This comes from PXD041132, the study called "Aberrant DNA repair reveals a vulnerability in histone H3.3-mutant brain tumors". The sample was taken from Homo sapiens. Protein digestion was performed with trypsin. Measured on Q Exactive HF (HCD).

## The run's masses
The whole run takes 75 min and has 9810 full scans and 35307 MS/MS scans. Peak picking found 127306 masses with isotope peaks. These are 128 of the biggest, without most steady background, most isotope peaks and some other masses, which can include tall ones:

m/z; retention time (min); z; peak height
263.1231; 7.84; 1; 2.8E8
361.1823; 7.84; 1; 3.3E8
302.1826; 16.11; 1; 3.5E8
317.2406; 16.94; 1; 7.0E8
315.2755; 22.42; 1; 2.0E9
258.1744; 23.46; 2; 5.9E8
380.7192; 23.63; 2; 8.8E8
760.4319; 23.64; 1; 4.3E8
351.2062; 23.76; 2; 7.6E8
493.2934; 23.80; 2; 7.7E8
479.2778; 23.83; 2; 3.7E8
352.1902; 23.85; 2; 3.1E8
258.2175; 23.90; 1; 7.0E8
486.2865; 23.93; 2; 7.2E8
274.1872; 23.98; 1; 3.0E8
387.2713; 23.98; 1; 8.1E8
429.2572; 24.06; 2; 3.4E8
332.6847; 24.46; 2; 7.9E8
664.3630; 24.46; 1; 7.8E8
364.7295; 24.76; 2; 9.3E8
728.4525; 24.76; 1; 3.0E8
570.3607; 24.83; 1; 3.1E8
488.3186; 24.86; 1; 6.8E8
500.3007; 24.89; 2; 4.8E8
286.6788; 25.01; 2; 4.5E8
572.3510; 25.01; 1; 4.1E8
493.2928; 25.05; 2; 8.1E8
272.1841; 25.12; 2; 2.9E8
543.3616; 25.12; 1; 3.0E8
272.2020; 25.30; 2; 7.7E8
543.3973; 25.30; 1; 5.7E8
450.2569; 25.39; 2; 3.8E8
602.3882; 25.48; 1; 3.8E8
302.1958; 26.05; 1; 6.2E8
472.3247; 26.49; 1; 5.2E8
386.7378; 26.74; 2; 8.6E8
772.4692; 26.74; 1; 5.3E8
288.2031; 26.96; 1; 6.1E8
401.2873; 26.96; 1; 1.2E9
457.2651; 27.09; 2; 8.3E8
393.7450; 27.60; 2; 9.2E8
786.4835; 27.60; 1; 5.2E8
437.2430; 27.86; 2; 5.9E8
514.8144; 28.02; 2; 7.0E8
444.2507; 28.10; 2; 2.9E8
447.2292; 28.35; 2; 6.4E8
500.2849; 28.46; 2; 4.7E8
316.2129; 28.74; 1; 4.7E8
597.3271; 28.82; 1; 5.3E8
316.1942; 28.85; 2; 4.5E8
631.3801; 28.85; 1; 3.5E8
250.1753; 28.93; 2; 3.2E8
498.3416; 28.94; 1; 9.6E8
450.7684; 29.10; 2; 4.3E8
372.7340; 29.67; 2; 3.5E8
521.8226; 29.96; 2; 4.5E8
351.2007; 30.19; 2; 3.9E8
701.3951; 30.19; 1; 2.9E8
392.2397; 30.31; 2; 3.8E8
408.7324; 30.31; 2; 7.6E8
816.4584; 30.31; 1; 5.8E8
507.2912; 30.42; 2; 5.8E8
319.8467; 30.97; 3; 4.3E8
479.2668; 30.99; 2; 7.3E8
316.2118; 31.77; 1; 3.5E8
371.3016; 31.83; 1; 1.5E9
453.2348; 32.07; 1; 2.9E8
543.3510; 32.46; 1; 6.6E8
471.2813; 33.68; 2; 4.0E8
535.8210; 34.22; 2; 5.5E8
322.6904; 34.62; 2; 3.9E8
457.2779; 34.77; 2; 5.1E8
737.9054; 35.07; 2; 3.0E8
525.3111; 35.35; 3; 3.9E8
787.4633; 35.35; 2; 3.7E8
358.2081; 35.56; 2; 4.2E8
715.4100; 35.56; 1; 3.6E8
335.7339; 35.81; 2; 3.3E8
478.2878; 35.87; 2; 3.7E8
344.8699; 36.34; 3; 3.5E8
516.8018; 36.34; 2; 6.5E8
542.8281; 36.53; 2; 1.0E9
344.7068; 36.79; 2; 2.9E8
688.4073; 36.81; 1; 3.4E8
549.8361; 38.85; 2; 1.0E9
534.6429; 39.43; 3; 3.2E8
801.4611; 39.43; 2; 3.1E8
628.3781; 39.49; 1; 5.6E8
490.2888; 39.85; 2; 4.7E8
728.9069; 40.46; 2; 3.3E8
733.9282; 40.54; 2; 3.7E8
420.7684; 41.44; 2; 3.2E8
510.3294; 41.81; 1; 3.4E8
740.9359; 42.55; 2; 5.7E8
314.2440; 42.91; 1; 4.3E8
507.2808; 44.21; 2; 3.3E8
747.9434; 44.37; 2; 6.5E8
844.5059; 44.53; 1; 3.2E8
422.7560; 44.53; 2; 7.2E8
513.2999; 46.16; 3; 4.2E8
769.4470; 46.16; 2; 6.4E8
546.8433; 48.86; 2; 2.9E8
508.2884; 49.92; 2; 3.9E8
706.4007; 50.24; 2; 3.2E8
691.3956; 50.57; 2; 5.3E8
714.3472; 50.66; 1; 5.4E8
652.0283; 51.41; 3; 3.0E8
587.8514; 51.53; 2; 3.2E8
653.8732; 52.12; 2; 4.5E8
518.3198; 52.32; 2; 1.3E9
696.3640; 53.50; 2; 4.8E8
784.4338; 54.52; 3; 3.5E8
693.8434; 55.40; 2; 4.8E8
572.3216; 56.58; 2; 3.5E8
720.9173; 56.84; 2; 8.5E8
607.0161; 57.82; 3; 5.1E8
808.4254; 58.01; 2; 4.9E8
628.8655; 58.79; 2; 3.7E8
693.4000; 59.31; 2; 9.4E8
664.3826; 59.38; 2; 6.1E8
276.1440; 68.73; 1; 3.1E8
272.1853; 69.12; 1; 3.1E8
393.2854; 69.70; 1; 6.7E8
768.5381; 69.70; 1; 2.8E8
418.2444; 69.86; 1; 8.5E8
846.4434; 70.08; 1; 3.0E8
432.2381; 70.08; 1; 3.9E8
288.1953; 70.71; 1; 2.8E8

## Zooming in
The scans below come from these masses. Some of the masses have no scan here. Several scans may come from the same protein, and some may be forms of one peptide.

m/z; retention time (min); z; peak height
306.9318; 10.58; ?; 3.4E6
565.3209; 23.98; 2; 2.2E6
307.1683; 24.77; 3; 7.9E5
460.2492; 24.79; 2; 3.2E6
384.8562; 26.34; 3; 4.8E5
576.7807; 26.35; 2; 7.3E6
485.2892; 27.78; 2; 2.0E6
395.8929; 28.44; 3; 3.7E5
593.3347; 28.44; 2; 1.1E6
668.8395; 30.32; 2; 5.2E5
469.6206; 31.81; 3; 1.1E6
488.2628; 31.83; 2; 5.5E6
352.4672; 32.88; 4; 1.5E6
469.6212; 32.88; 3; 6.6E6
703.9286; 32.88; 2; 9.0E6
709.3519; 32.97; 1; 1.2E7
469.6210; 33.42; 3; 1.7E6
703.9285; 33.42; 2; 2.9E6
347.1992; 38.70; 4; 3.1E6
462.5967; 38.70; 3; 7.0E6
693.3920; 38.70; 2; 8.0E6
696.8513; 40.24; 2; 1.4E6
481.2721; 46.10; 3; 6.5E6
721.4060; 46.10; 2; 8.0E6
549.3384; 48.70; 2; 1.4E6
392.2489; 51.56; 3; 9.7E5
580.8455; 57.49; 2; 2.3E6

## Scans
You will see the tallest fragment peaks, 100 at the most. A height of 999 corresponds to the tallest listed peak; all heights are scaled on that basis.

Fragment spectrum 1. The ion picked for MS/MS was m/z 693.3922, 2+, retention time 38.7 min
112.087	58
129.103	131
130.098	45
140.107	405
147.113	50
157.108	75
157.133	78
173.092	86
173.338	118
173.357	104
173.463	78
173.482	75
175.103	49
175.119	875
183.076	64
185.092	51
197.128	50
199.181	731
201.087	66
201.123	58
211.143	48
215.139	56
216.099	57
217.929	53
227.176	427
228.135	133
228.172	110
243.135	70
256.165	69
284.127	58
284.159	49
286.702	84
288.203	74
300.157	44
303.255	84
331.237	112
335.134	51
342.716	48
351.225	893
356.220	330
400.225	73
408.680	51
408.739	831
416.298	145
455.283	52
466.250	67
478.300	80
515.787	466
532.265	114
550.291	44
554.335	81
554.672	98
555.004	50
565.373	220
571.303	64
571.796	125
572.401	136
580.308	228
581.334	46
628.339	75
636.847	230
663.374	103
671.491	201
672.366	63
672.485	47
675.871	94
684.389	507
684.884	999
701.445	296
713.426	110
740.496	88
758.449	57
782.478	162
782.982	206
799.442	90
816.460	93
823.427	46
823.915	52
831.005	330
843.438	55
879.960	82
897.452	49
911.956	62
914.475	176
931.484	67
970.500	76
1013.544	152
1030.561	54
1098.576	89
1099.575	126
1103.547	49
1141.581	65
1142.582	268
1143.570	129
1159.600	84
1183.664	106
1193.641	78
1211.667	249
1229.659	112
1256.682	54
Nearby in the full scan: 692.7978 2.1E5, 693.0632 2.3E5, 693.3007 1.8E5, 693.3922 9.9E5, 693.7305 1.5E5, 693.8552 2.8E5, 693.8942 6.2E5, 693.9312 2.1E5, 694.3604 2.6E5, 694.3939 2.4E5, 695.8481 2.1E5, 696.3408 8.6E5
Potential peptides:
1. LIEVDDERKLR, secure
Protein: Small ribosomal subunit protein eS6 (RPS6, P62753)
Fragment annotation:
112.087,imm R-NH3
157.108,y1-H2O
175.119,y1
199.181,a2
215.139,IE-CO internal
227.176,b2
243.135,IE internal
288.203,y2
342.716,y5-NH3++
351.225,y5++
356.220,b3
400.225,y6-NH3++
408.739,y6++
416.298,y3
455.283,b4
466.250,y7++
515.787,y8++
571.303,y9-H2O++
571.796,y9-NH3++
572.401,y4
580.308,y9++
628.339,y10-NH3++
636.847,y10++
684.389,parent-H2O++
684.884,parent-NH3++
701.445,y5
799.442,y6-NH3
816.460,y6
914.475,y7-NH3
931.484,y7
970.500,b8
1013.544,y8-NH3
1030.561,y8
1098.576,b9
1141.581,y9-H2O
1142.582,y9-NH3
1159.600,y9
1183.664,a10
1193.641,b10-H2O
1211.667,b10

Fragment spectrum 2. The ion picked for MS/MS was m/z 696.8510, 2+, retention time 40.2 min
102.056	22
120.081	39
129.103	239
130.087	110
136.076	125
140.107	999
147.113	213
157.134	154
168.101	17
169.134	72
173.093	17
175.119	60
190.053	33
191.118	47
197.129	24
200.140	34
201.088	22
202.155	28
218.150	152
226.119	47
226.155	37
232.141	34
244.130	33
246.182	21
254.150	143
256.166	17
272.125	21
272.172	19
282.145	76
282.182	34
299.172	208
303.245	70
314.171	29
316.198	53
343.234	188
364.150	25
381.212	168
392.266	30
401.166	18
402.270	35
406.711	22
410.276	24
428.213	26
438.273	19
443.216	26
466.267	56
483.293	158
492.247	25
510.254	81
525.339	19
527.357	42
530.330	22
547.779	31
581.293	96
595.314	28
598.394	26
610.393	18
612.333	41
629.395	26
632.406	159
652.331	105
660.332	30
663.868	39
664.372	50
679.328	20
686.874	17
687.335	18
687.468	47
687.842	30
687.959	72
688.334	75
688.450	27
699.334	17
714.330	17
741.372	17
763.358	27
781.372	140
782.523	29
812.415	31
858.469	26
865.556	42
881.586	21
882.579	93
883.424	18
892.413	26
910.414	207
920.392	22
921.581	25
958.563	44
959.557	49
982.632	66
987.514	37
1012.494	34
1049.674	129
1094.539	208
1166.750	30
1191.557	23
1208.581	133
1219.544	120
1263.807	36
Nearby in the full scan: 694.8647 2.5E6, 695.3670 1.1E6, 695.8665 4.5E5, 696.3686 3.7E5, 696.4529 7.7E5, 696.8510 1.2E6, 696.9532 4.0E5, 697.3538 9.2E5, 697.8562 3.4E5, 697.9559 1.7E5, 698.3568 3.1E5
Potential peptides:
1. K[Propionyl]NK[Propionyl]EEAAEYAK, favoured
2. [Propionyl]-KNK[Propionyl]EEAAEYAK, outside chance
The site of the modification is ambiguous.
Protein: Small ribosomal subunit protein eS6 (RPS6, P62753)
Fragment annotation, taking the likeliest candidate:
102.056,imm E
129.103,y1-H2O
130.087,y1-NH3
136.076,imm Y
147.113,y1
157.134,a1
173.093,EA-CO internal
200.140,y2-H2O
201.088,EA internal
218.150,y2
272.125,EAA internal
282.145,b2-NH3
299.172,b2
314.171,K[Propionyl]E internal
364.150,AEY internal
381.212,y3
401.166,EEAA internal
406.711,b6++
428.213,NK[Propionyl]E internal
443.216,K[Propionyl]EE internal
466.267,b3-NH3
483.293,b3
492.247,y4-H2O
510.254,y4
581.293,y5
595.314,b4-NH3
612.333,b4
652.331,y6
687.842,parent-H2O++
741.372,b5
763.358,y7-H2O
781.372,y7
812.415,b6
892.413,y8-H2O
910.414,y8
1012.494,b8
1094.539,y9
1191.557,y10-NH3
1208.581,y10

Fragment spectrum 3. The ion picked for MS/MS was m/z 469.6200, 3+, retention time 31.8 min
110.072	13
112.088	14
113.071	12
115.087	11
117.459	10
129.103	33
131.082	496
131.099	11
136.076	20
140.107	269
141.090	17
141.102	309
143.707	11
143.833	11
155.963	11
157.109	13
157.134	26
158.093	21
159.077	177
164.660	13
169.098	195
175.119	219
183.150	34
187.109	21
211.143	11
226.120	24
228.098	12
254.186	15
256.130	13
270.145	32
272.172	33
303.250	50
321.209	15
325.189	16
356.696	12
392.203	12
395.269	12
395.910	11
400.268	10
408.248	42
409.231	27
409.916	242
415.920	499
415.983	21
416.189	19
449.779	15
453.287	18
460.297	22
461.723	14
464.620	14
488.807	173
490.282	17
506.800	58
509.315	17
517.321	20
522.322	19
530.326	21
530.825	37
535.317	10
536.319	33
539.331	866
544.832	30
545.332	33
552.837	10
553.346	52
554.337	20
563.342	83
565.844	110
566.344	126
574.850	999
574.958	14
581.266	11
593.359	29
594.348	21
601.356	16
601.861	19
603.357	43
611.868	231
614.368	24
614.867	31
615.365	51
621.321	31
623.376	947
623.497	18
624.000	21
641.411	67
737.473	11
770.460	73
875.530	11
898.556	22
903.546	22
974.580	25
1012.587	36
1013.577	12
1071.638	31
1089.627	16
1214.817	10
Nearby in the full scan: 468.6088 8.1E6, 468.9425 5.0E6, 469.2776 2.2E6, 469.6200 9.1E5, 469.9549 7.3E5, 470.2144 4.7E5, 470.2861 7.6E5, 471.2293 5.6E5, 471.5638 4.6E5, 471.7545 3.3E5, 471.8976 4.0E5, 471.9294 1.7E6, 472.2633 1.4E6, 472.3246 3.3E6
Potential peptides:
1. K[Propionyl]PLNKEGK[Propionyl]KPR, uncertain
Protein: Small ribosomal subunit protein eS6 (RPS6, P62753), if the peptide is right
Fragment annotation:
112.088,imm R-NH3
157.109,y1-H2O
157.134,a1
158.093,y1-NH3
175.119,y1
254.186,a2
272.172,y2
321.209,y5++
395.269,b3
400.268,y3
408.248,y10+++
449.779,y7++
506.800,y8++
509.315,b4
554.337,y9-H2O++
563.342,y9++
603.357,y10-NH3++
611.868,y10++
641.411,y5
770.460,y6
898.556,y7
1012.587,y8

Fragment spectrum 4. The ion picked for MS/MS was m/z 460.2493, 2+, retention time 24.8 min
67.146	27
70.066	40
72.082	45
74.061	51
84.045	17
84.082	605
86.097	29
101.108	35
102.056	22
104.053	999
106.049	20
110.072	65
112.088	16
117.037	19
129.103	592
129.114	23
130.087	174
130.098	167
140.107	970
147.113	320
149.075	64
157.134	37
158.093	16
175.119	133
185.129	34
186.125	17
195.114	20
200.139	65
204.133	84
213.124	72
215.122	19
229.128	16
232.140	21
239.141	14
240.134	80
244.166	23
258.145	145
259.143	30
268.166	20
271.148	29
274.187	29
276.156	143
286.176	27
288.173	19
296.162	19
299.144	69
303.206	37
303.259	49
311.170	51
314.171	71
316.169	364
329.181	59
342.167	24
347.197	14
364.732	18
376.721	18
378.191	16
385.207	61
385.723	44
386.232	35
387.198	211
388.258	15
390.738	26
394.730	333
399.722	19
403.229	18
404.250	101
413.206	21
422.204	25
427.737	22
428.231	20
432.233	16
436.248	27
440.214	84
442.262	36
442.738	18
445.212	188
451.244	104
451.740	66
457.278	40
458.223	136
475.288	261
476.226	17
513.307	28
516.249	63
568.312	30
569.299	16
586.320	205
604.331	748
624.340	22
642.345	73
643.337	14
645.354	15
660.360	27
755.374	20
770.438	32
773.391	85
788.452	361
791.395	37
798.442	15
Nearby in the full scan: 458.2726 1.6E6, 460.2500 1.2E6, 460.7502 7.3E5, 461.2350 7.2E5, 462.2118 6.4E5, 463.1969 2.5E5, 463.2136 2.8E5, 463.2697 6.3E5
Potential peptides:
1. MK[Propionyl]EAKEK, probable
Protein: Small ribosomal subunit protein eS6 (RPS6, P62753)
Fragment annotation:
84.045,imm E-H2O
84.082,imm K-NH3
101.108,imm K
102.056,imm E
104.053,imm M
129.103,y1-H2O
130.087,y1-NH3
147.113,y1
200.139,AK internal
258.145,y2-H2O
276.156,y2
286.176,K[Propionyl]E-CO internal
288.173,a2
296.162,K[Propionyl]E-H2O internal
299.144,b2-NH3
311.170,EAK-H2O internal
314.171,K[Propionyl]E internal
316.169,b2
329.181,EAK internal
378.191,b6-H2O++
385.207,K[Propionyl]EA internal
385.723,y6-H2O++
387.198,b6++
394.730,y6++
404.250,y3
445.212,b3
451.244,parent-H2O++
451.740,parent-NH3++
457.278,y4-H2O
458.223,EAKE internal
475.288,y4
513.307,K[Propionyl]EAK internal
516.249,b4
586.320,y5-H2O
604.331,y5
755.374,b6-H2O
770.438,y6-H2O
773.391,b6
788.452,y6

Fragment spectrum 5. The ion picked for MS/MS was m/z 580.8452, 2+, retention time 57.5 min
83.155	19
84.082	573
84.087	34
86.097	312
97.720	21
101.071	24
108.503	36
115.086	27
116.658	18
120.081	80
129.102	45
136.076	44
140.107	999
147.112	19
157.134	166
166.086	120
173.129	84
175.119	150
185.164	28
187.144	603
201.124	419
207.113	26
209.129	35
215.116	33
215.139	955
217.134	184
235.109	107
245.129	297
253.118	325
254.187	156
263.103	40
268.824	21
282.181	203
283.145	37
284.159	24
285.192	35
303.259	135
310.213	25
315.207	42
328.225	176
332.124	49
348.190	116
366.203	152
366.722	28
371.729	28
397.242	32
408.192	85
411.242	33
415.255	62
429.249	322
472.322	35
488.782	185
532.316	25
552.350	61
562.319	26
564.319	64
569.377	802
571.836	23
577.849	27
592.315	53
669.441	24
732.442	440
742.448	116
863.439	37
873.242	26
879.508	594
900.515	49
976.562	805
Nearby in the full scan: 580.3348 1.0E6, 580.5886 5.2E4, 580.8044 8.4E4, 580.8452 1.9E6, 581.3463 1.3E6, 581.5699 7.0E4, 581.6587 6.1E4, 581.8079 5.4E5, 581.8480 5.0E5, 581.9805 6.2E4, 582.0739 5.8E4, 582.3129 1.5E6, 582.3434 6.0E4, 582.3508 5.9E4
Potential peptides:
1. K[Propionyl]PFYPALIR, probable
Protein: Nucleoside diphosphate kinase, mitochondrial (NME4, O00746)
Fragment annotation:
86.097,imm L/I
120.081,imm F
136.076,imm Y
157.134,a1
175.119,y1
217.134,PF-CO internal
245.129,PF internal
254.187,a2
282.181,b2
285.192,y5++
366.722,y6++
408.192,PFY internal
411.242,b3-H2O
429.249,b3
472.322,y4
488.782,y8++
552.350,y5-NH3
564.319,a4
569.377,y5
571.836,parent-H2O++
592.315,b4
732.442,y6
879.508,y7
976.562,y8

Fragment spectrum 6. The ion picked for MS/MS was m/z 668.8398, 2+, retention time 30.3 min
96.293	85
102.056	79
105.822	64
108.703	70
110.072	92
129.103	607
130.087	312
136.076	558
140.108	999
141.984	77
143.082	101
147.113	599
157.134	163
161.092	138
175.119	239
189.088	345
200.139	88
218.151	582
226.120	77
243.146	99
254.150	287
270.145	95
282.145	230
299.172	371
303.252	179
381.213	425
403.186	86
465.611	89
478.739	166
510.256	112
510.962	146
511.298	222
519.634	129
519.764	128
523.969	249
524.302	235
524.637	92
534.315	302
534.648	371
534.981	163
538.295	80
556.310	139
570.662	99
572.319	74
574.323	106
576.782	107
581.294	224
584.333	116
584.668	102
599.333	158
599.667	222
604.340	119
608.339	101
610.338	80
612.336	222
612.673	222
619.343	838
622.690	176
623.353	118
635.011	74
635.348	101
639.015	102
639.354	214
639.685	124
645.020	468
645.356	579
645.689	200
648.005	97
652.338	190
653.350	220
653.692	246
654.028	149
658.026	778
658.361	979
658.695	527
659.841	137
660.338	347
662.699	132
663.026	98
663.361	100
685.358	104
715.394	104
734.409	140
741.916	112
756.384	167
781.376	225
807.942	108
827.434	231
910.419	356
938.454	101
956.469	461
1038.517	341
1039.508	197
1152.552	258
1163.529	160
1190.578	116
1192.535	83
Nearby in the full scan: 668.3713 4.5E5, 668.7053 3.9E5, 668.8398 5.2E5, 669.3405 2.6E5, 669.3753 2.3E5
Potential peptides:
1. K[Propionyl]NKEEAAEYAK, probable
2. [Propionyl]-KNKEEAAEYAK, outside chance
The site of the modification is ambiguous.
Protein: Small ribosomal subunit protein eS6 (RPS6, P62753)
Fragment annotation, taking the likeliest candidate:
102.056,imm E
129.103,y1-H2O
130.087,y1-NH3
136.076,imm Y
147.113,y1
157.134,a1
200.139,y2-H2O
218.151,y2
282.145,b2-NH3
299.172,b2
381.213,y3
478.739,b8++
510.256,y4
519.764,y9++
538.295,b4-H2O
556.310,b4
576.782,y10++
581.294,y5
652.338,y6
659.841,parent-H2O++
660.338,parent-NH3++
685.358,b5
756.384,b6
781.376,y7
827.434,b7
910.419,y8
938.454,b8-H2O
956.469,b8
1038.517,y9
1152.552,y10
1190.578,b10

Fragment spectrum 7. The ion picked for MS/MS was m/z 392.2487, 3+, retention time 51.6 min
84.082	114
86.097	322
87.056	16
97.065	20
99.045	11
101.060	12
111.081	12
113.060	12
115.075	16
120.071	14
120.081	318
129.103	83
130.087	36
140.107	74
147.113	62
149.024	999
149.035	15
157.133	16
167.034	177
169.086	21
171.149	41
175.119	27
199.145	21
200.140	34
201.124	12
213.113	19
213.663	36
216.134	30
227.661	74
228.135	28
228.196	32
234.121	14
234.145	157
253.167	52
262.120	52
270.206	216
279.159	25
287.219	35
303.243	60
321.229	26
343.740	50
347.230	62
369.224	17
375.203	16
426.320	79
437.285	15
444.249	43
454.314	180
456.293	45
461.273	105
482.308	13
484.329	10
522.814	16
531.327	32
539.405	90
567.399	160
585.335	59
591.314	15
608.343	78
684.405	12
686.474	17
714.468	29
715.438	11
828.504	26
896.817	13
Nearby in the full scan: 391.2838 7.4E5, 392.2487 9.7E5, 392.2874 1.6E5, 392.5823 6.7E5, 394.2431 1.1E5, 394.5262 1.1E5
Potential peptides:
1. IRK[Propionyl]LFNLSK, probable
Protein: Small ribosomal subunit protein eS6 (RPS6, P62753)
Fragment annotation:
84.082,imm K-NH3
86.097,imm L/I
87.056,imm N
120.081,imm F
129.103,y1-H2O
130.087,y1-NH3
147.113,y1
200.140,NL-CO internal
201.124,LS internal
216.134,y2-H2O
227.661,b3++
228.135,NL internal
234.145,y2
253.167,b2-NH3
262.120,FN internal
347.230,y3
375.203,LFN internal
426.320,a3
437.285,b3-NH3
444.249,y4-NH3
454.314,b3
461.273,y4
522.814,y8-NH3++
531.327,y8++
539.405,a4
567.399,b4
591.314,y5-NH3
608.343,y5
686.474,a5
714.468,b5
828.504,b6

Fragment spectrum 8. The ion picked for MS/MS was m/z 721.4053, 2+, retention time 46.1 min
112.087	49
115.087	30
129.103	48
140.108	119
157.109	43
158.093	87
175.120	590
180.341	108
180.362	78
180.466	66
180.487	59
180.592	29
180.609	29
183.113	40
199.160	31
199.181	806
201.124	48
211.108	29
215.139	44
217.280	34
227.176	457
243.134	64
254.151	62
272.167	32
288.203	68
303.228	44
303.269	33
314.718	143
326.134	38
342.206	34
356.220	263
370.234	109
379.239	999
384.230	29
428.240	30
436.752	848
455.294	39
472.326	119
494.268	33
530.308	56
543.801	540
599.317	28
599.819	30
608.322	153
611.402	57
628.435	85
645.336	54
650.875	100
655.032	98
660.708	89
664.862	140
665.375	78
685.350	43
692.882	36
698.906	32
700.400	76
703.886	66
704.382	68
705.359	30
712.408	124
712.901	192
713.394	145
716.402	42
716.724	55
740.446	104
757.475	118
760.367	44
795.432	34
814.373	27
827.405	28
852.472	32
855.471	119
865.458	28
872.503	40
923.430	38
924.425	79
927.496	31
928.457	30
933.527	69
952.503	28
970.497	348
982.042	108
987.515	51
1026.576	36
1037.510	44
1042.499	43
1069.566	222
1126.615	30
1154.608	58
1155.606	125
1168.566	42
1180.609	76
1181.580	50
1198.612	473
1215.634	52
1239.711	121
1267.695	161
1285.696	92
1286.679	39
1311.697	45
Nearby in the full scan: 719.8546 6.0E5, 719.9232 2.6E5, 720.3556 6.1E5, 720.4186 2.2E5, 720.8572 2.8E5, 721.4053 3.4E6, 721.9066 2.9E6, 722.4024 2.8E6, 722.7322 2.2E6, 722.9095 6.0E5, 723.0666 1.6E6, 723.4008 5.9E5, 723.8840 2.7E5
Compared with scan 1, the neutral mass is about 56.03 Da heavier. Recurring here: that scan's b2, b3, b4, b8, y1 and y2. Shifted by that mass: that scan's b9 to 1154.608, b10 to 1267.695, y3 to 472.326, y4 to 628.435, y5 to 757.475.
Potential peptides:
1. LIEVDDERK[Propionyl]LR, probable
Protein: Small ribosomal subunit protein eS6 (RPS6, P62753)
Fragment annotation:
112.087,imm R-NH3
157.109,y1-H2O
158.093,y1-NH3
175.120,y1
199.181,a2
215.139,IE-CO internal
227.176,b2
243.134,IE internal
288.203,y2
342.206,IEV internal
356.220,b3
370.234,y5-H2O++
379.239,y5++
428.240,y6-NH3++
436.752,y6++
455.294,b4
472.326,y3
494.268,y7++
543.801,y8++
599.317,y9-H2O++
599.819,y9-H2O++ M+1
608.322,y9++
611.402,y4-NH3
628.435,y4
664.862,y10++
685.350,b6
712.408,parent-H2O++
712.901,parent-NH3++
740.446,y5-NH3
757.475,y5
814.373,b7
855.471,y6-NH3
872.503,y6
970.497,b8
987.515,y7
1069.566,y8-NH3
1126.615,a9
1154.608,b9
1198.612,y9-NH3
1215.634,y9
1267.695,b10
1311.697,y10-NH3

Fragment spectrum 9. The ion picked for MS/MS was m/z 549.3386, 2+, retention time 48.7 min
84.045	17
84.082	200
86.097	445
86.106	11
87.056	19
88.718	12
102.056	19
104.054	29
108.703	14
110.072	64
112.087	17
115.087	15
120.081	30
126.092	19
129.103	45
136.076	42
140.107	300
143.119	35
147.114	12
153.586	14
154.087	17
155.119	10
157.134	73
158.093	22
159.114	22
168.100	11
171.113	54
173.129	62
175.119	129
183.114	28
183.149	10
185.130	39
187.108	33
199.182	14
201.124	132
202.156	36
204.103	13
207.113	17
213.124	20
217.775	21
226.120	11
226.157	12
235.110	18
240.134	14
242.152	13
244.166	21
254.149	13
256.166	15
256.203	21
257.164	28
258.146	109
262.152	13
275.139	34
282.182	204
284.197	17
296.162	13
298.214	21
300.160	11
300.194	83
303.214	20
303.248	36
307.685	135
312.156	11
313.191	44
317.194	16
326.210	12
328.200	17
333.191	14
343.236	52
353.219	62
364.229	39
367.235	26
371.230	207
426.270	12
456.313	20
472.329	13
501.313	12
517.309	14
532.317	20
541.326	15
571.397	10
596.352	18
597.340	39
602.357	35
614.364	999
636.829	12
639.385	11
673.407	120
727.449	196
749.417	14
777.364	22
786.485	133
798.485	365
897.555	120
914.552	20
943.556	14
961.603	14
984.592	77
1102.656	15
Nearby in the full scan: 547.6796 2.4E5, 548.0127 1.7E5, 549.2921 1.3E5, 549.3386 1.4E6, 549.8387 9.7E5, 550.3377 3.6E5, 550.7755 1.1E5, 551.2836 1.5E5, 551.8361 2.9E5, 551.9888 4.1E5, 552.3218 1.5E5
Potential peptides:
1. LSVAIPK[Propionyl]ASR, probable
Protein: tRNA selenocysteine 1-associated protein 1 (TRNAU1AP, Q9NX07)
Fragment annotation:
86.097,imm L/I
112.087,imm R-NH3
143.119,VA-CO internal
157.134,AI-CO internal
158.093,y1-NH3
159.114,SV-CO internal
171.113,VA internal
173.129,a2
175.119,y1
183.114,b2-H2O
185.130,AI internal
187.108,SV internal
201.124,b2
240.134,SVA-H2O internal
256.166,K[Propionyl]A internal
258.146,SVA internal
262.152,y2
282.182,b3-H2O
284.197,VAI internal
300.194,b3
307.685,y5++
333.191,y3
343.236,a4
353.219,b4-H2O
364.229,y6++
371.230,b4
517.309,y4
596.352,y5-H2O
597.340,y5-NH3
614.364,y5
727.449,y6
798.485,y7
897.555,y8
984.592,y9

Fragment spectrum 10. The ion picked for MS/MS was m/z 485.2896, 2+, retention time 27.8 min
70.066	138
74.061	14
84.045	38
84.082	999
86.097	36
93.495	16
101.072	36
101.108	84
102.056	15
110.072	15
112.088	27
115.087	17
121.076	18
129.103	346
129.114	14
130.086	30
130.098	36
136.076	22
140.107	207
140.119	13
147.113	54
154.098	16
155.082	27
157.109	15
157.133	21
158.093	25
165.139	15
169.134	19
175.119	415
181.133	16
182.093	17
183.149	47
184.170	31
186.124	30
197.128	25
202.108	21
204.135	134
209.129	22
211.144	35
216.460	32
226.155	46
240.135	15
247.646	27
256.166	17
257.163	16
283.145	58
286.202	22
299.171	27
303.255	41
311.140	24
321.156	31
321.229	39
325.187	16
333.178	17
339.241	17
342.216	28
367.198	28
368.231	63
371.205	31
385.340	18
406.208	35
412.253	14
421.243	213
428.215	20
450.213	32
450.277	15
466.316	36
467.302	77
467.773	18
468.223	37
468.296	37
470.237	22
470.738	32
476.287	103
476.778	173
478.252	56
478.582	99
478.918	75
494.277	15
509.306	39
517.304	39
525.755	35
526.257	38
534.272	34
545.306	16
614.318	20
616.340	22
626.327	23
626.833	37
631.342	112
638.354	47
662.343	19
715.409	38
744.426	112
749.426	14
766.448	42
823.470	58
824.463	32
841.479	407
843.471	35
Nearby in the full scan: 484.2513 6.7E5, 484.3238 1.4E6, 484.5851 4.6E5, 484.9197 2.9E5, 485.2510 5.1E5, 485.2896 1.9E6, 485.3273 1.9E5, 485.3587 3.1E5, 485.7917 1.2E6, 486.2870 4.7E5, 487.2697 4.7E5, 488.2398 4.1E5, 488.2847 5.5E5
Potential peptides:
1. KPLNK[Propionyl]EGK, probable
Protein: Small ribosomal subunit protein eS6 (RPS6, P62753)
Fragment annotation:
70.066,imm P
84.045,imm E-H2O
84.082,imm K-NH3
86.097,imm L/I
101.108,a1
102.056,imm E
129.103,y1-H2O
130.086,y1-NH3
147.113,y1
186.124,y2-H2O
204.135,y2
209.129,b2-NH3
226.155,b2
321.229,b3-H2O
325.187,PLN internal
333.178,y3
339.241,b3
421.243,y7++
428.215,NK[Propionyl]E internal
476.287,parent-H2O++
476.778,parent-NH3++
509.306,PLNK[Propionyl] internal
517.304,y4
614.318,y5-NH3
631.342,y5
638.354,PLNK[Propionyl]E internal
744.426,y6
749.426,b6-NH3
766.448,b6
823.470,b7
841.479,y7

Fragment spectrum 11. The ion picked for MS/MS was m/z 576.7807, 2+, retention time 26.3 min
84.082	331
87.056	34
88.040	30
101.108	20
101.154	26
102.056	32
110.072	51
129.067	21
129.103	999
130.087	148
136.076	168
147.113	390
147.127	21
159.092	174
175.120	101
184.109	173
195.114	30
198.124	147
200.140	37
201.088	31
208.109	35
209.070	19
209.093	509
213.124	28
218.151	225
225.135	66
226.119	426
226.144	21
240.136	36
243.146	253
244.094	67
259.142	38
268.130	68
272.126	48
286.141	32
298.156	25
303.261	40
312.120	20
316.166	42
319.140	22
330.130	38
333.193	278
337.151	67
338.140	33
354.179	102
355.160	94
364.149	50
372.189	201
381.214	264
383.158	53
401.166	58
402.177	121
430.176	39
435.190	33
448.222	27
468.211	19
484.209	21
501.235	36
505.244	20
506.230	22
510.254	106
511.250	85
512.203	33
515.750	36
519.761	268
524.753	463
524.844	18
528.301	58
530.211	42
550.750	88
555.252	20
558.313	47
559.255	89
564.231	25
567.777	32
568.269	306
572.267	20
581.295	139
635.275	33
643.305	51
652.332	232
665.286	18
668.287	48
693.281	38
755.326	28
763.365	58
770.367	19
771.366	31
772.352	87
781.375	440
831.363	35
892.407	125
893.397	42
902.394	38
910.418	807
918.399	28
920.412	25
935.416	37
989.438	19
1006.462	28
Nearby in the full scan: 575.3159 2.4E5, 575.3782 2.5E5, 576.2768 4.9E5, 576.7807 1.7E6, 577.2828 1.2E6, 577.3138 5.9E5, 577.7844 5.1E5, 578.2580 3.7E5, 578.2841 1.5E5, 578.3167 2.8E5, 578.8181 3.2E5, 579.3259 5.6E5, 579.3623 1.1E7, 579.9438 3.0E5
Against scan 6, the neutral mass is about 184.12 Da lighter. The peaks in common include that scan's y2, y3, y4, y5, y6, y7, y8 and y9++. Shifted by that mass: that scan's b4 to 372.189 (b3 here), b5 to 501.235 (b4 here), b6 to 572.267 (b5 here), b7 to 643.305 (b6 here), b8 to 772.352 (b7 here).
Potential peptides:
1. NKEEAAEYAK, secure
Protein: Small ribosomal subunit protein eS6 (RPS6, P62753)
Fragment annotation:
84.082,imm K-NH3
87.056,a1
101.108,imm K
102.056,imm E
129.103,y1-H2O
130.087,y1-NH3
136.076,imm Y
147.113,y1
200.140,y2-H2O
201.088,EA internal
218.151,y2
225.135,b2-H2O
226.119,b2-NH3
243.146,b2
272.126,EAA internal
312.120,EEA-H2O internal
330.130,EEA internal
354.179,b3-H2O
355.160,b3-NH3
364.149,AEY internal
372.189,b3
381.214,y3
401.166,EEAA internal
435.190,AAEY internal
468.211,b8++
484.209,b4-NH3
501.235,b4
510.254,y4
511.250,y9-NH3++
519.761,y9++
567.777,parent-H2O++
568.269,parent-NH3++
572.267,b5
581.295,y5
643.305,b6
652.332,y6
755.326,b7-NH3
763.365,y7-H2O
772.352,b7
781.375,y7
892.407,y8-H2O
893.397,y8-NH3
910.418,y8
935.416,b8

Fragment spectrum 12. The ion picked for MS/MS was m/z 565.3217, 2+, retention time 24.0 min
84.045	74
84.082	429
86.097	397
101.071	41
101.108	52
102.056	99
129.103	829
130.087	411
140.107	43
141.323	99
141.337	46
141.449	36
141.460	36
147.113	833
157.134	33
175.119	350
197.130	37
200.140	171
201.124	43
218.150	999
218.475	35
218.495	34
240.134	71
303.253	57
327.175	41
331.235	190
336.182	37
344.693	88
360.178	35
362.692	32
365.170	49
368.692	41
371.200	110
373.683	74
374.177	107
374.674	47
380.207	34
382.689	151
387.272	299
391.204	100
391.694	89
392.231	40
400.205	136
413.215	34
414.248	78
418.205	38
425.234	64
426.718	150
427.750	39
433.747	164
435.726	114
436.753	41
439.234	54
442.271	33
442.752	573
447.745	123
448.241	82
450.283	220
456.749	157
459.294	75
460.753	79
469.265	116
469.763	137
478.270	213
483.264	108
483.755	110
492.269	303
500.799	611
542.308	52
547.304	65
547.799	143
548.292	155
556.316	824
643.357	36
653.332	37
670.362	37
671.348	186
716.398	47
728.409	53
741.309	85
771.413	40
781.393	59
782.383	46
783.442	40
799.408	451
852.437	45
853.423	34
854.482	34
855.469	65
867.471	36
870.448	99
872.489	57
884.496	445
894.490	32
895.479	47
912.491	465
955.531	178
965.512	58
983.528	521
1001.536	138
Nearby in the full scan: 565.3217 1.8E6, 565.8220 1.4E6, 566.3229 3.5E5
Potential peptides:
1. EKRQEQIAK, secure
Protein: Small ribosomal subunit protein eS6 (RPS6, P62753)
Fragment annotation:
84.045,imm E-H2O
84.082,imm K-NH3
86.097,imm L/I
101.071,imm Q
101.108,imm K
102.056,a1
129.103,y1-H2O
130.087,y1-NH3
147.113,y1
200.140,y2-H2O
201.124,y2-NH3
218.150,y2
240.134,b2-H2O
327.175,b5-H2O++
331.235,y3
336.182,b5++
391.204,b6-H2O++
391.694,b6-NH3++
400.205,b6++
414.248,b3
427.750,y7-H2O++
436.753,y7++
442.271,y4-NH3
447.745,b7-H2O++
448.241,b7-NH3++
456.749,b7++
459.294,y4
483.264,b8-H2O++
483.755,b8-NH3++
492.269,b8++
500.799,y8++
542.308,b4
556.316,parent-H2O++
643.357,a5
653.332,b5-H2O
671.348,b5
716.398,y6
771.413,a6
781.393,b6-H2O
782.383,b6-NH3
799.408,b6
854.482,y7-H2O
855.469,y7-NH3
872.489,y7
884.496,a7
894.490,b7-H2O
912.491,b7
955.531,a8
965.512,b8-H2O
983.528,b8

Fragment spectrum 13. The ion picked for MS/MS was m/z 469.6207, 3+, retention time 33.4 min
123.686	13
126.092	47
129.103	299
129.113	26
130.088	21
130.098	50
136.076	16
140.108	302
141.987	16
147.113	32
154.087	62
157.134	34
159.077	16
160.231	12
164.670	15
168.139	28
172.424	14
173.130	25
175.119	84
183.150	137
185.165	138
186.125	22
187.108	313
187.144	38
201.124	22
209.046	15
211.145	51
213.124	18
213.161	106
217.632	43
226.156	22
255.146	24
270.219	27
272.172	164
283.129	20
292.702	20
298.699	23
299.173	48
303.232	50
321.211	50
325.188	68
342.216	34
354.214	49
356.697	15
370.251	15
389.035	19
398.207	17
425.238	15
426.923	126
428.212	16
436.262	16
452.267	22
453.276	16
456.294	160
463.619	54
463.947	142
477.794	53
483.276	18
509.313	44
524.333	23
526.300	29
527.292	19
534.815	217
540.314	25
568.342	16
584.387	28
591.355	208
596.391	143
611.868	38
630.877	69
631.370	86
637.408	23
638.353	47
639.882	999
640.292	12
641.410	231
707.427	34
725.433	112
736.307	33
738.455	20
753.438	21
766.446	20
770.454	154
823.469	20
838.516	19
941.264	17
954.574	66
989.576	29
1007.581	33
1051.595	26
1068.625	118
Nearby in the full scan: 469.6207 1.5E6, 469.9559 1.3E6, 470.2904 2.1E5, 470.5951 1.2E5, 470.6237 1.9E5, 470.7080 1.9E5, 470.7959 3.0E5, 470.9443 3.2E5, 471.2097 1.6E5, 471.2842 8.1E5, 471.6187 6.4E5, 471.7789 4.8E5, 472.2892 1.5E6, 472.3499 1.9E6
Against scan 10, the neutral mass is about 437.28 Da heavier. The peaks in common include that scan's b2, b6 and b7. Shifted by that mass: scan 10's y1 to 584.387 (y4 here), y2 to 641.410 (y5 here), y3 to 770.454 (y6 here), y4 to 954.574 (y7 here), y5 to 1068.625 (y8 here).
Potential peptides:
1. KPLNK[Propionyl]EGKK[Propionyl]PR, probable
Protein: Small ribosomal subunit protein eS6 (RPS6, P62753)
Fragment annotation:
129.113,imm R
175.119,y1
183.150,PL-CO internal
186.125,GK internal
211.145,PL internal
226.156,b2
255.146,y2-NH3
272.172,y2
292.702,y4++
299.173,NK[Propionyl] internal
321.211,y5++
325.188,PLN internal
426.923,y10+++
428.212,NK[Propionyl]E internal
436.262,b4-NH3
456.294,y3
463.619,parent-H2O+++
463.947,parent-NH3+++
477.794,y7++
509.313,PLNK[Propionyl] internal
526.300,y8-NH3++
534.815,y8++
568.342,b9++
584.387,y4
591.355,y9++
630.877,y10-H2O++
631.370,y10-NH3++
637.408,b5
638.353,PLNK[Propionyl]E internal
639.882,y10++
641.410,y5
738.455,a6
766.446,b6
770.454,y6
823.469,b7
954.574,y7
1051.595,y8-NH3
1068.625,y8

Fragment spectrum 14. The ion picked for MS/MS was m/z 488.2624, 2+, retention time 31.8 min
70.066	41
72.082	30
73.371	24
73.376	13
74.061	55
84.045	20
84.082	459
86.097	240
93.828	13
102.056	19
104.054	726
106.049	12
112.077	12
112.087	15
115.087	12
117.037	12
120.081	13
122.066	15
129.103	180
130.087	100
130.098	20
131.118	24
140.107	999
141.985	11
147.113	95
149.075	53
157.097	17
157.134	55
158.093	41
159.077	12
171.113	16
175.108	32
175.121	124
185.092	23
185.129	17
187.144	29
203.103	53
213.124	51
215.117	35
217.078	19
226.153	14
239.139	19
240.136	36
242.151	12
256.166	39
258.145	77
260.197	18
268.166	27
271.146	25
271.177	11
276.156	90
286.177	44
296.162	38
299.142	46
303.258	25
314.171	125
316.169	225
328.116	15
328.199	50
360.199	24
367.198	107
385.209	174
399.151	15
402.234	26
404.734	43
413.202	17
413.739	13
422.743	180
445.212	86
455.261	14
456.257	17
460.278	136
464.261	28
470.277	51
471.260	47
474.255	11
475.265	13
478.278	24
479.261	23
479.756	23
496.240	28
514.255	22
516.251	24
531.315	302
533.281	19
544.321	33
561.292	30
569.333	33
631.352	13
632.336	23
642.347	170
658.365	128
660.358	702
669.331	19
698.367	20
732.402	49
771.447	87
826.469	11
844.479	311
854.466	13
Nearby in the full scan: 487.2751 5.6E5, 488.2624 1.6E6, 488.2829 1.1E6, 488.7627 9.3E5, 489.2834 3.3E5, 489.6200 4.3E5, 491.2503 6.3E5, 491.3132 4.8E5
Compared with scan 4, this peptide measures about 56.03 Da heavier. The peaks in common include that scan's b2, b3, b4, y1 and y2. Moved by the same mass, divided by the ion's charge: scan 4's y3 to 460.278, y4 to 531.315, y5 to 660.358, y6 to 844.479, y6++ to 422.743.
Potential peptides:
1. MK[Propionyl]EAK[Propionyl]EK, probable
Protein: Small ribosomal subunit protein eS6 (RPS6, P62753)
Fragment annotation:
84.045,imm E-H2O
84.082,imm K-NH3
102.056,imm E
104.054,imm M
129.103,y1-H2O
130.087,y1-NH3
147.113,y1
256.166,AK[Propionyl] internal
258.145,y2-H2O
276.156,y2
286.177,K[Propionyl]E-CO internal
296.162,K[Propionyl]E-H2O internal
299.142,b2-NH3
314.171,K[Propionyl]E internal
316.169,b2
367.198,K[Propionyl]EA-H2O internal
385.209,K[Propionyl]EA internal
413.739,y6-H2O++
422.743,y6++
445.212,b3
460.278,y3
479.261,parent-H2O++
514.255,EAK[Propionyl]E internal
516.251,b4
531.315,y4
569.333,K[Propionyl]EAK[Propionyl] internal
642.347,y5-H2O
660.358,y5
826.469,y6-H2O
844.479,y6

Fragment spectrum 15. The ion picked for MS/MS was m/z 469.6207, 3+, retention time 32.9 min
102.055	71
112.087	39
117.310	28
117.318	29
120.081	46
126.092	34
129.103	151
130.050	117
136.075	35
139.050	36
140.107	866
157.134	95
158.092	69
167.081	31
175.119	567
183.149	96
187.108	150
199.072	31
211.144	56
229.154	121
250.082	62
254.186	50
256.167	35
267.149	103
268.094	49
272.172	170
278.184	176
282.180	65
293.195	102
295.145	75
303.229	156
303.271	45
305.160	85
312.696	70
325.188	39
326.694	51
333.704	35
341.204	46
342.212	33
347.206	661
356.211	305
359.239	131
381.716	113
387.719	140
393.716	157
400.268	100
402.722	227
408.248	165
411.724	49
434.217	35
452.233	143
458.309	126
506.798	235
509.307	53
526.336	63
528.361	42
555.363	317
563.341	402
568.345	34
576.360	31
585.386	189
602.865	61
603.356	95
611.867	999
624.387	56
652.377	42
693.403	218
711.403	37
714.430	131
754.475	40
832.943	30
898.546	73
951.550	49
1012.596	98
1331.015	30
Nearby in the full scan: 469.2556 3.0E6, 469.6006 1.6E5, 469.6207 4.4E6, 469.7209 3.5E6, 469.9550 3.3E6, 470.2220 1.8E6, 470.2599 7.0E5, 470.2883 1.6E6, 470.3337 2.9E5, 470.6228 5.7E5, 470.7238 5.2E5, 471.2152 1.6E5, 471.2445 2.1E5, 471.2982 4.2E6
Same precursor as scan 13 and at about the same time. A modification may sit on another residue here, which would move the fragments between the two sites. The peaks in common include that scan's b9++, y1 and y2.
Potential peptides:
1. K[Propionyl]PLNK[Propionyl]EGKKPR, probable
Protein: Small ribosomal subunit protein eS6 (RPS6, P62753)
Fragment annotation:
102.055,imm E
112.087,imm R-NH3
157.134,a1
158.092,y1-NH3
175.119,y1
254.186,a2
256.167,y4-NH3++
272.172,y2
282.180,b2
293.195,y5++
325.188,PLN internal
400.268,y3
408.248,y10+++
506.798,y8++
509.307,b4
528.361,y4
563.341,y9++
568.345,b9++
585.386,y5
602.865,y10-H2O++
603.356,y10-NH3++
611.867,y10++
714.430,y6
898.546,y7
1012.596,y8

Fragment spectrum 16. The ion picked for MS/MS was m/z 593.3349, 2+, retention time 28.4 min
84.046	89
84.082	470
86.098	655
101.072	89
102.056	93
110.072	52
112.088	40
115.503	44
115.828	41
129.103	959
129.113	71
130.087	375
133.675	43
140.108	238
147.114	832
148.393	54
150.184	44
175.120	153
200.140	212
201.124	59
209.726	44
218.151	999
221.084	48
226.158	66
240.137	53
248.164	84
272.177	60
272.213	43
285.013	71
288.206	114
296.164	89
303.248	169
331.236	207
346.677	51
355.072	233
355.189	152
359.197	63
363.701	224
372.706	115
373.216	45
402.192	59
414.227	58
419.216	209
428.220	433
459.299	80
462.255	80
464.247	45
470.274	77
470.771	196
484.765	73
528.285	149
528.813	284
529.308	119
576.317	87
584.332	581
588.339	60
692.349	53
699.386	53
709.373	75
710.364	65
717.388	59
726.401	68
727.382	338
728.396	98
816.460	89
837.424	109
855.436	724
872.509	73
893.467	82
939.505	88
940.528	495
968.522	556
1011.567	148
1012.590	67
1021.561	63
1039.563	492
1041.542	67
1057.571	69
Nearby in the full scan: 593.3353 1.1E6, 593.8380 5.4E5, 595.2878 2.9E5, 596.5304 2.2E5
Compared with scan 12, the neutral mass is about 56.03 Da heavier. Shared peaks include that scan's y1, y2, y3, y4 and y7. Shifted by that mass, divided by the ion's charge: that scan's b3 to 470.274, b5 to 727.382, b6 to 855.436, b6++ to 428.220, b7 to 968.522.
Potential peptides:
1. EK[Propionyl]RQEQIAK, probable
Protein: Small ribosomal subunit protein eS6 (RPS6, P62753)
Fragment annotation:
84.046,imm E-H2O
84.082,imm K-NH3
86.098,imm L/I
101.072,imm Q
102.056,a1
112.088,imm R-NH3
129.103,y1-H2O
129.113,imm R
130.087,y1-NH3
147.114,y1
200.140,y2-H2O
201.124,y2-NH3
218.151,y2
296.164,b2-H2O
331.236,y3
355.189,b5-H2O++
419.216,b6-H2O++
428.220,b6++
459.299,y4
470.274,b3
484.765,b7++
528.813,y8++
584.332,parent-H2O++
588.339,y5
699.386,a5
709.373,b5-H2O
727.382,b5
837.424,b6-H2O
855.436,b6
872.509,y7
940.528,a7
968.522,b7
1011.567,a8
1021.561,b8-H2O
1039.563,b8

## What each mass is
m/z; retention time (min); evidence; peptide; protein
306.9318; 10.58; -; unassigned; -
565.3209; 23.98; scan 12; EKRQEQIAK; RPS6
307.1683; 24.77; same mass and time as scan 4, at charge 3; MK[Propionyl]EAKEK; RPS6
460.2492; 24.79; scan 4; MK[Propionyl]EAKEK; RPS6
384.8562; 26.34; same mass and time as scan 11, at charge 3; NKEEAAEYAK; RPS6
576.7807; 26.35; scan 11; NKEEAAEYAK; RPS6
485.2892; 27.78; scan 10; KPLNK[Propionyl]EGK; RPS6
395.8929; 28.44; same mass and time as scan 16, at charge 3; EK[Propionyl]RQEQIAK; RPS6
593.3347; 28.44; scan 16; EK[Propionyl]RQEQIAK; RPS6
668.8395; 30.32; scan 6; K[Propionyl]NKEEAAEYAK (site uncertain); RPS6
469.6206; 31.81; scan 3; K[Propionyl]PLNKEGK[Propionyl]KPR (only a guess); RPS6, if the peptide is right
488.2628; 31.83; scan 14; MK[Propionyl]EAK[Propionyl]EK; RPS6
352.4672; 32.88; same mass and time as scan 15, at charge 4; K[Propionyl]PLNK[Propionyl]EGKKPR; RPS6
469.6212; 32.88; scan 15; K[Propionyl]PLNK[Propionyl]EGKKPR; RPS6
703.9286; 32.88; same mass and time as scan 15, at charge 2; K[Propionyl]PLNK[Propionyl]EGKKPR; RPS6
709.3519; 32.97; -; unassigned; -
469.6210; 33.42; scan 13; KPLNK[Propionyl]EGKK[Propionyl]PR; RPS6
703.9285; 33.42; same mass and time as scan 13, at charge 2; KPLNK[Propionyl]EGKK[Propionyl]PR; RPS6
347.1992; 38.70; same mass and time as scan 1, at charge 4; LIEVDDERKLR; RPS6
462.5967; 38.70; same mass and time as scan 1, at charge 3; LIEVDDERKLR; RPS6
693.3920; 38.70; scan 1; LIEVDDERKLR; RPS6
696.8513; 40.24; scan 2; K[Propionyl]NK[Propionyl]EEAAEYAK (site uncertain); RPS6
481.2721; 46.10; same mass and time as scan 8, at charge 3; LIEVDDERK[Propionyl]LR; RPS6
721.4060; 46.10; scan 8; LIEVDDERK[Propionyl]LR; RPS6
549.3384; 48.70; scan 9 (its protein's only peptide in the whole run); LSVAIPK[Propionyl]ASR; TRNAU1AP (rests on one peptide)
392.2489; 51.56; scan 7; IRK[Propionyl]LFNLSK; RPS6
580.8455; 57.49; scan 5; K[Propionyl]PFYPALIR; NME4

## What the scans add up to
- Scans 1, 2, 4, 6, 7, 8, 10, 11, 12, 13, 14, 15 and 16: 8 peptides of Small ribosomal subunit protein eS6 (RPS6, P62753). These scans cover residues 15-25, 141-149, 160-170, 201-211 and 217-230 of its 249 residues. Scan 3 may belong here too.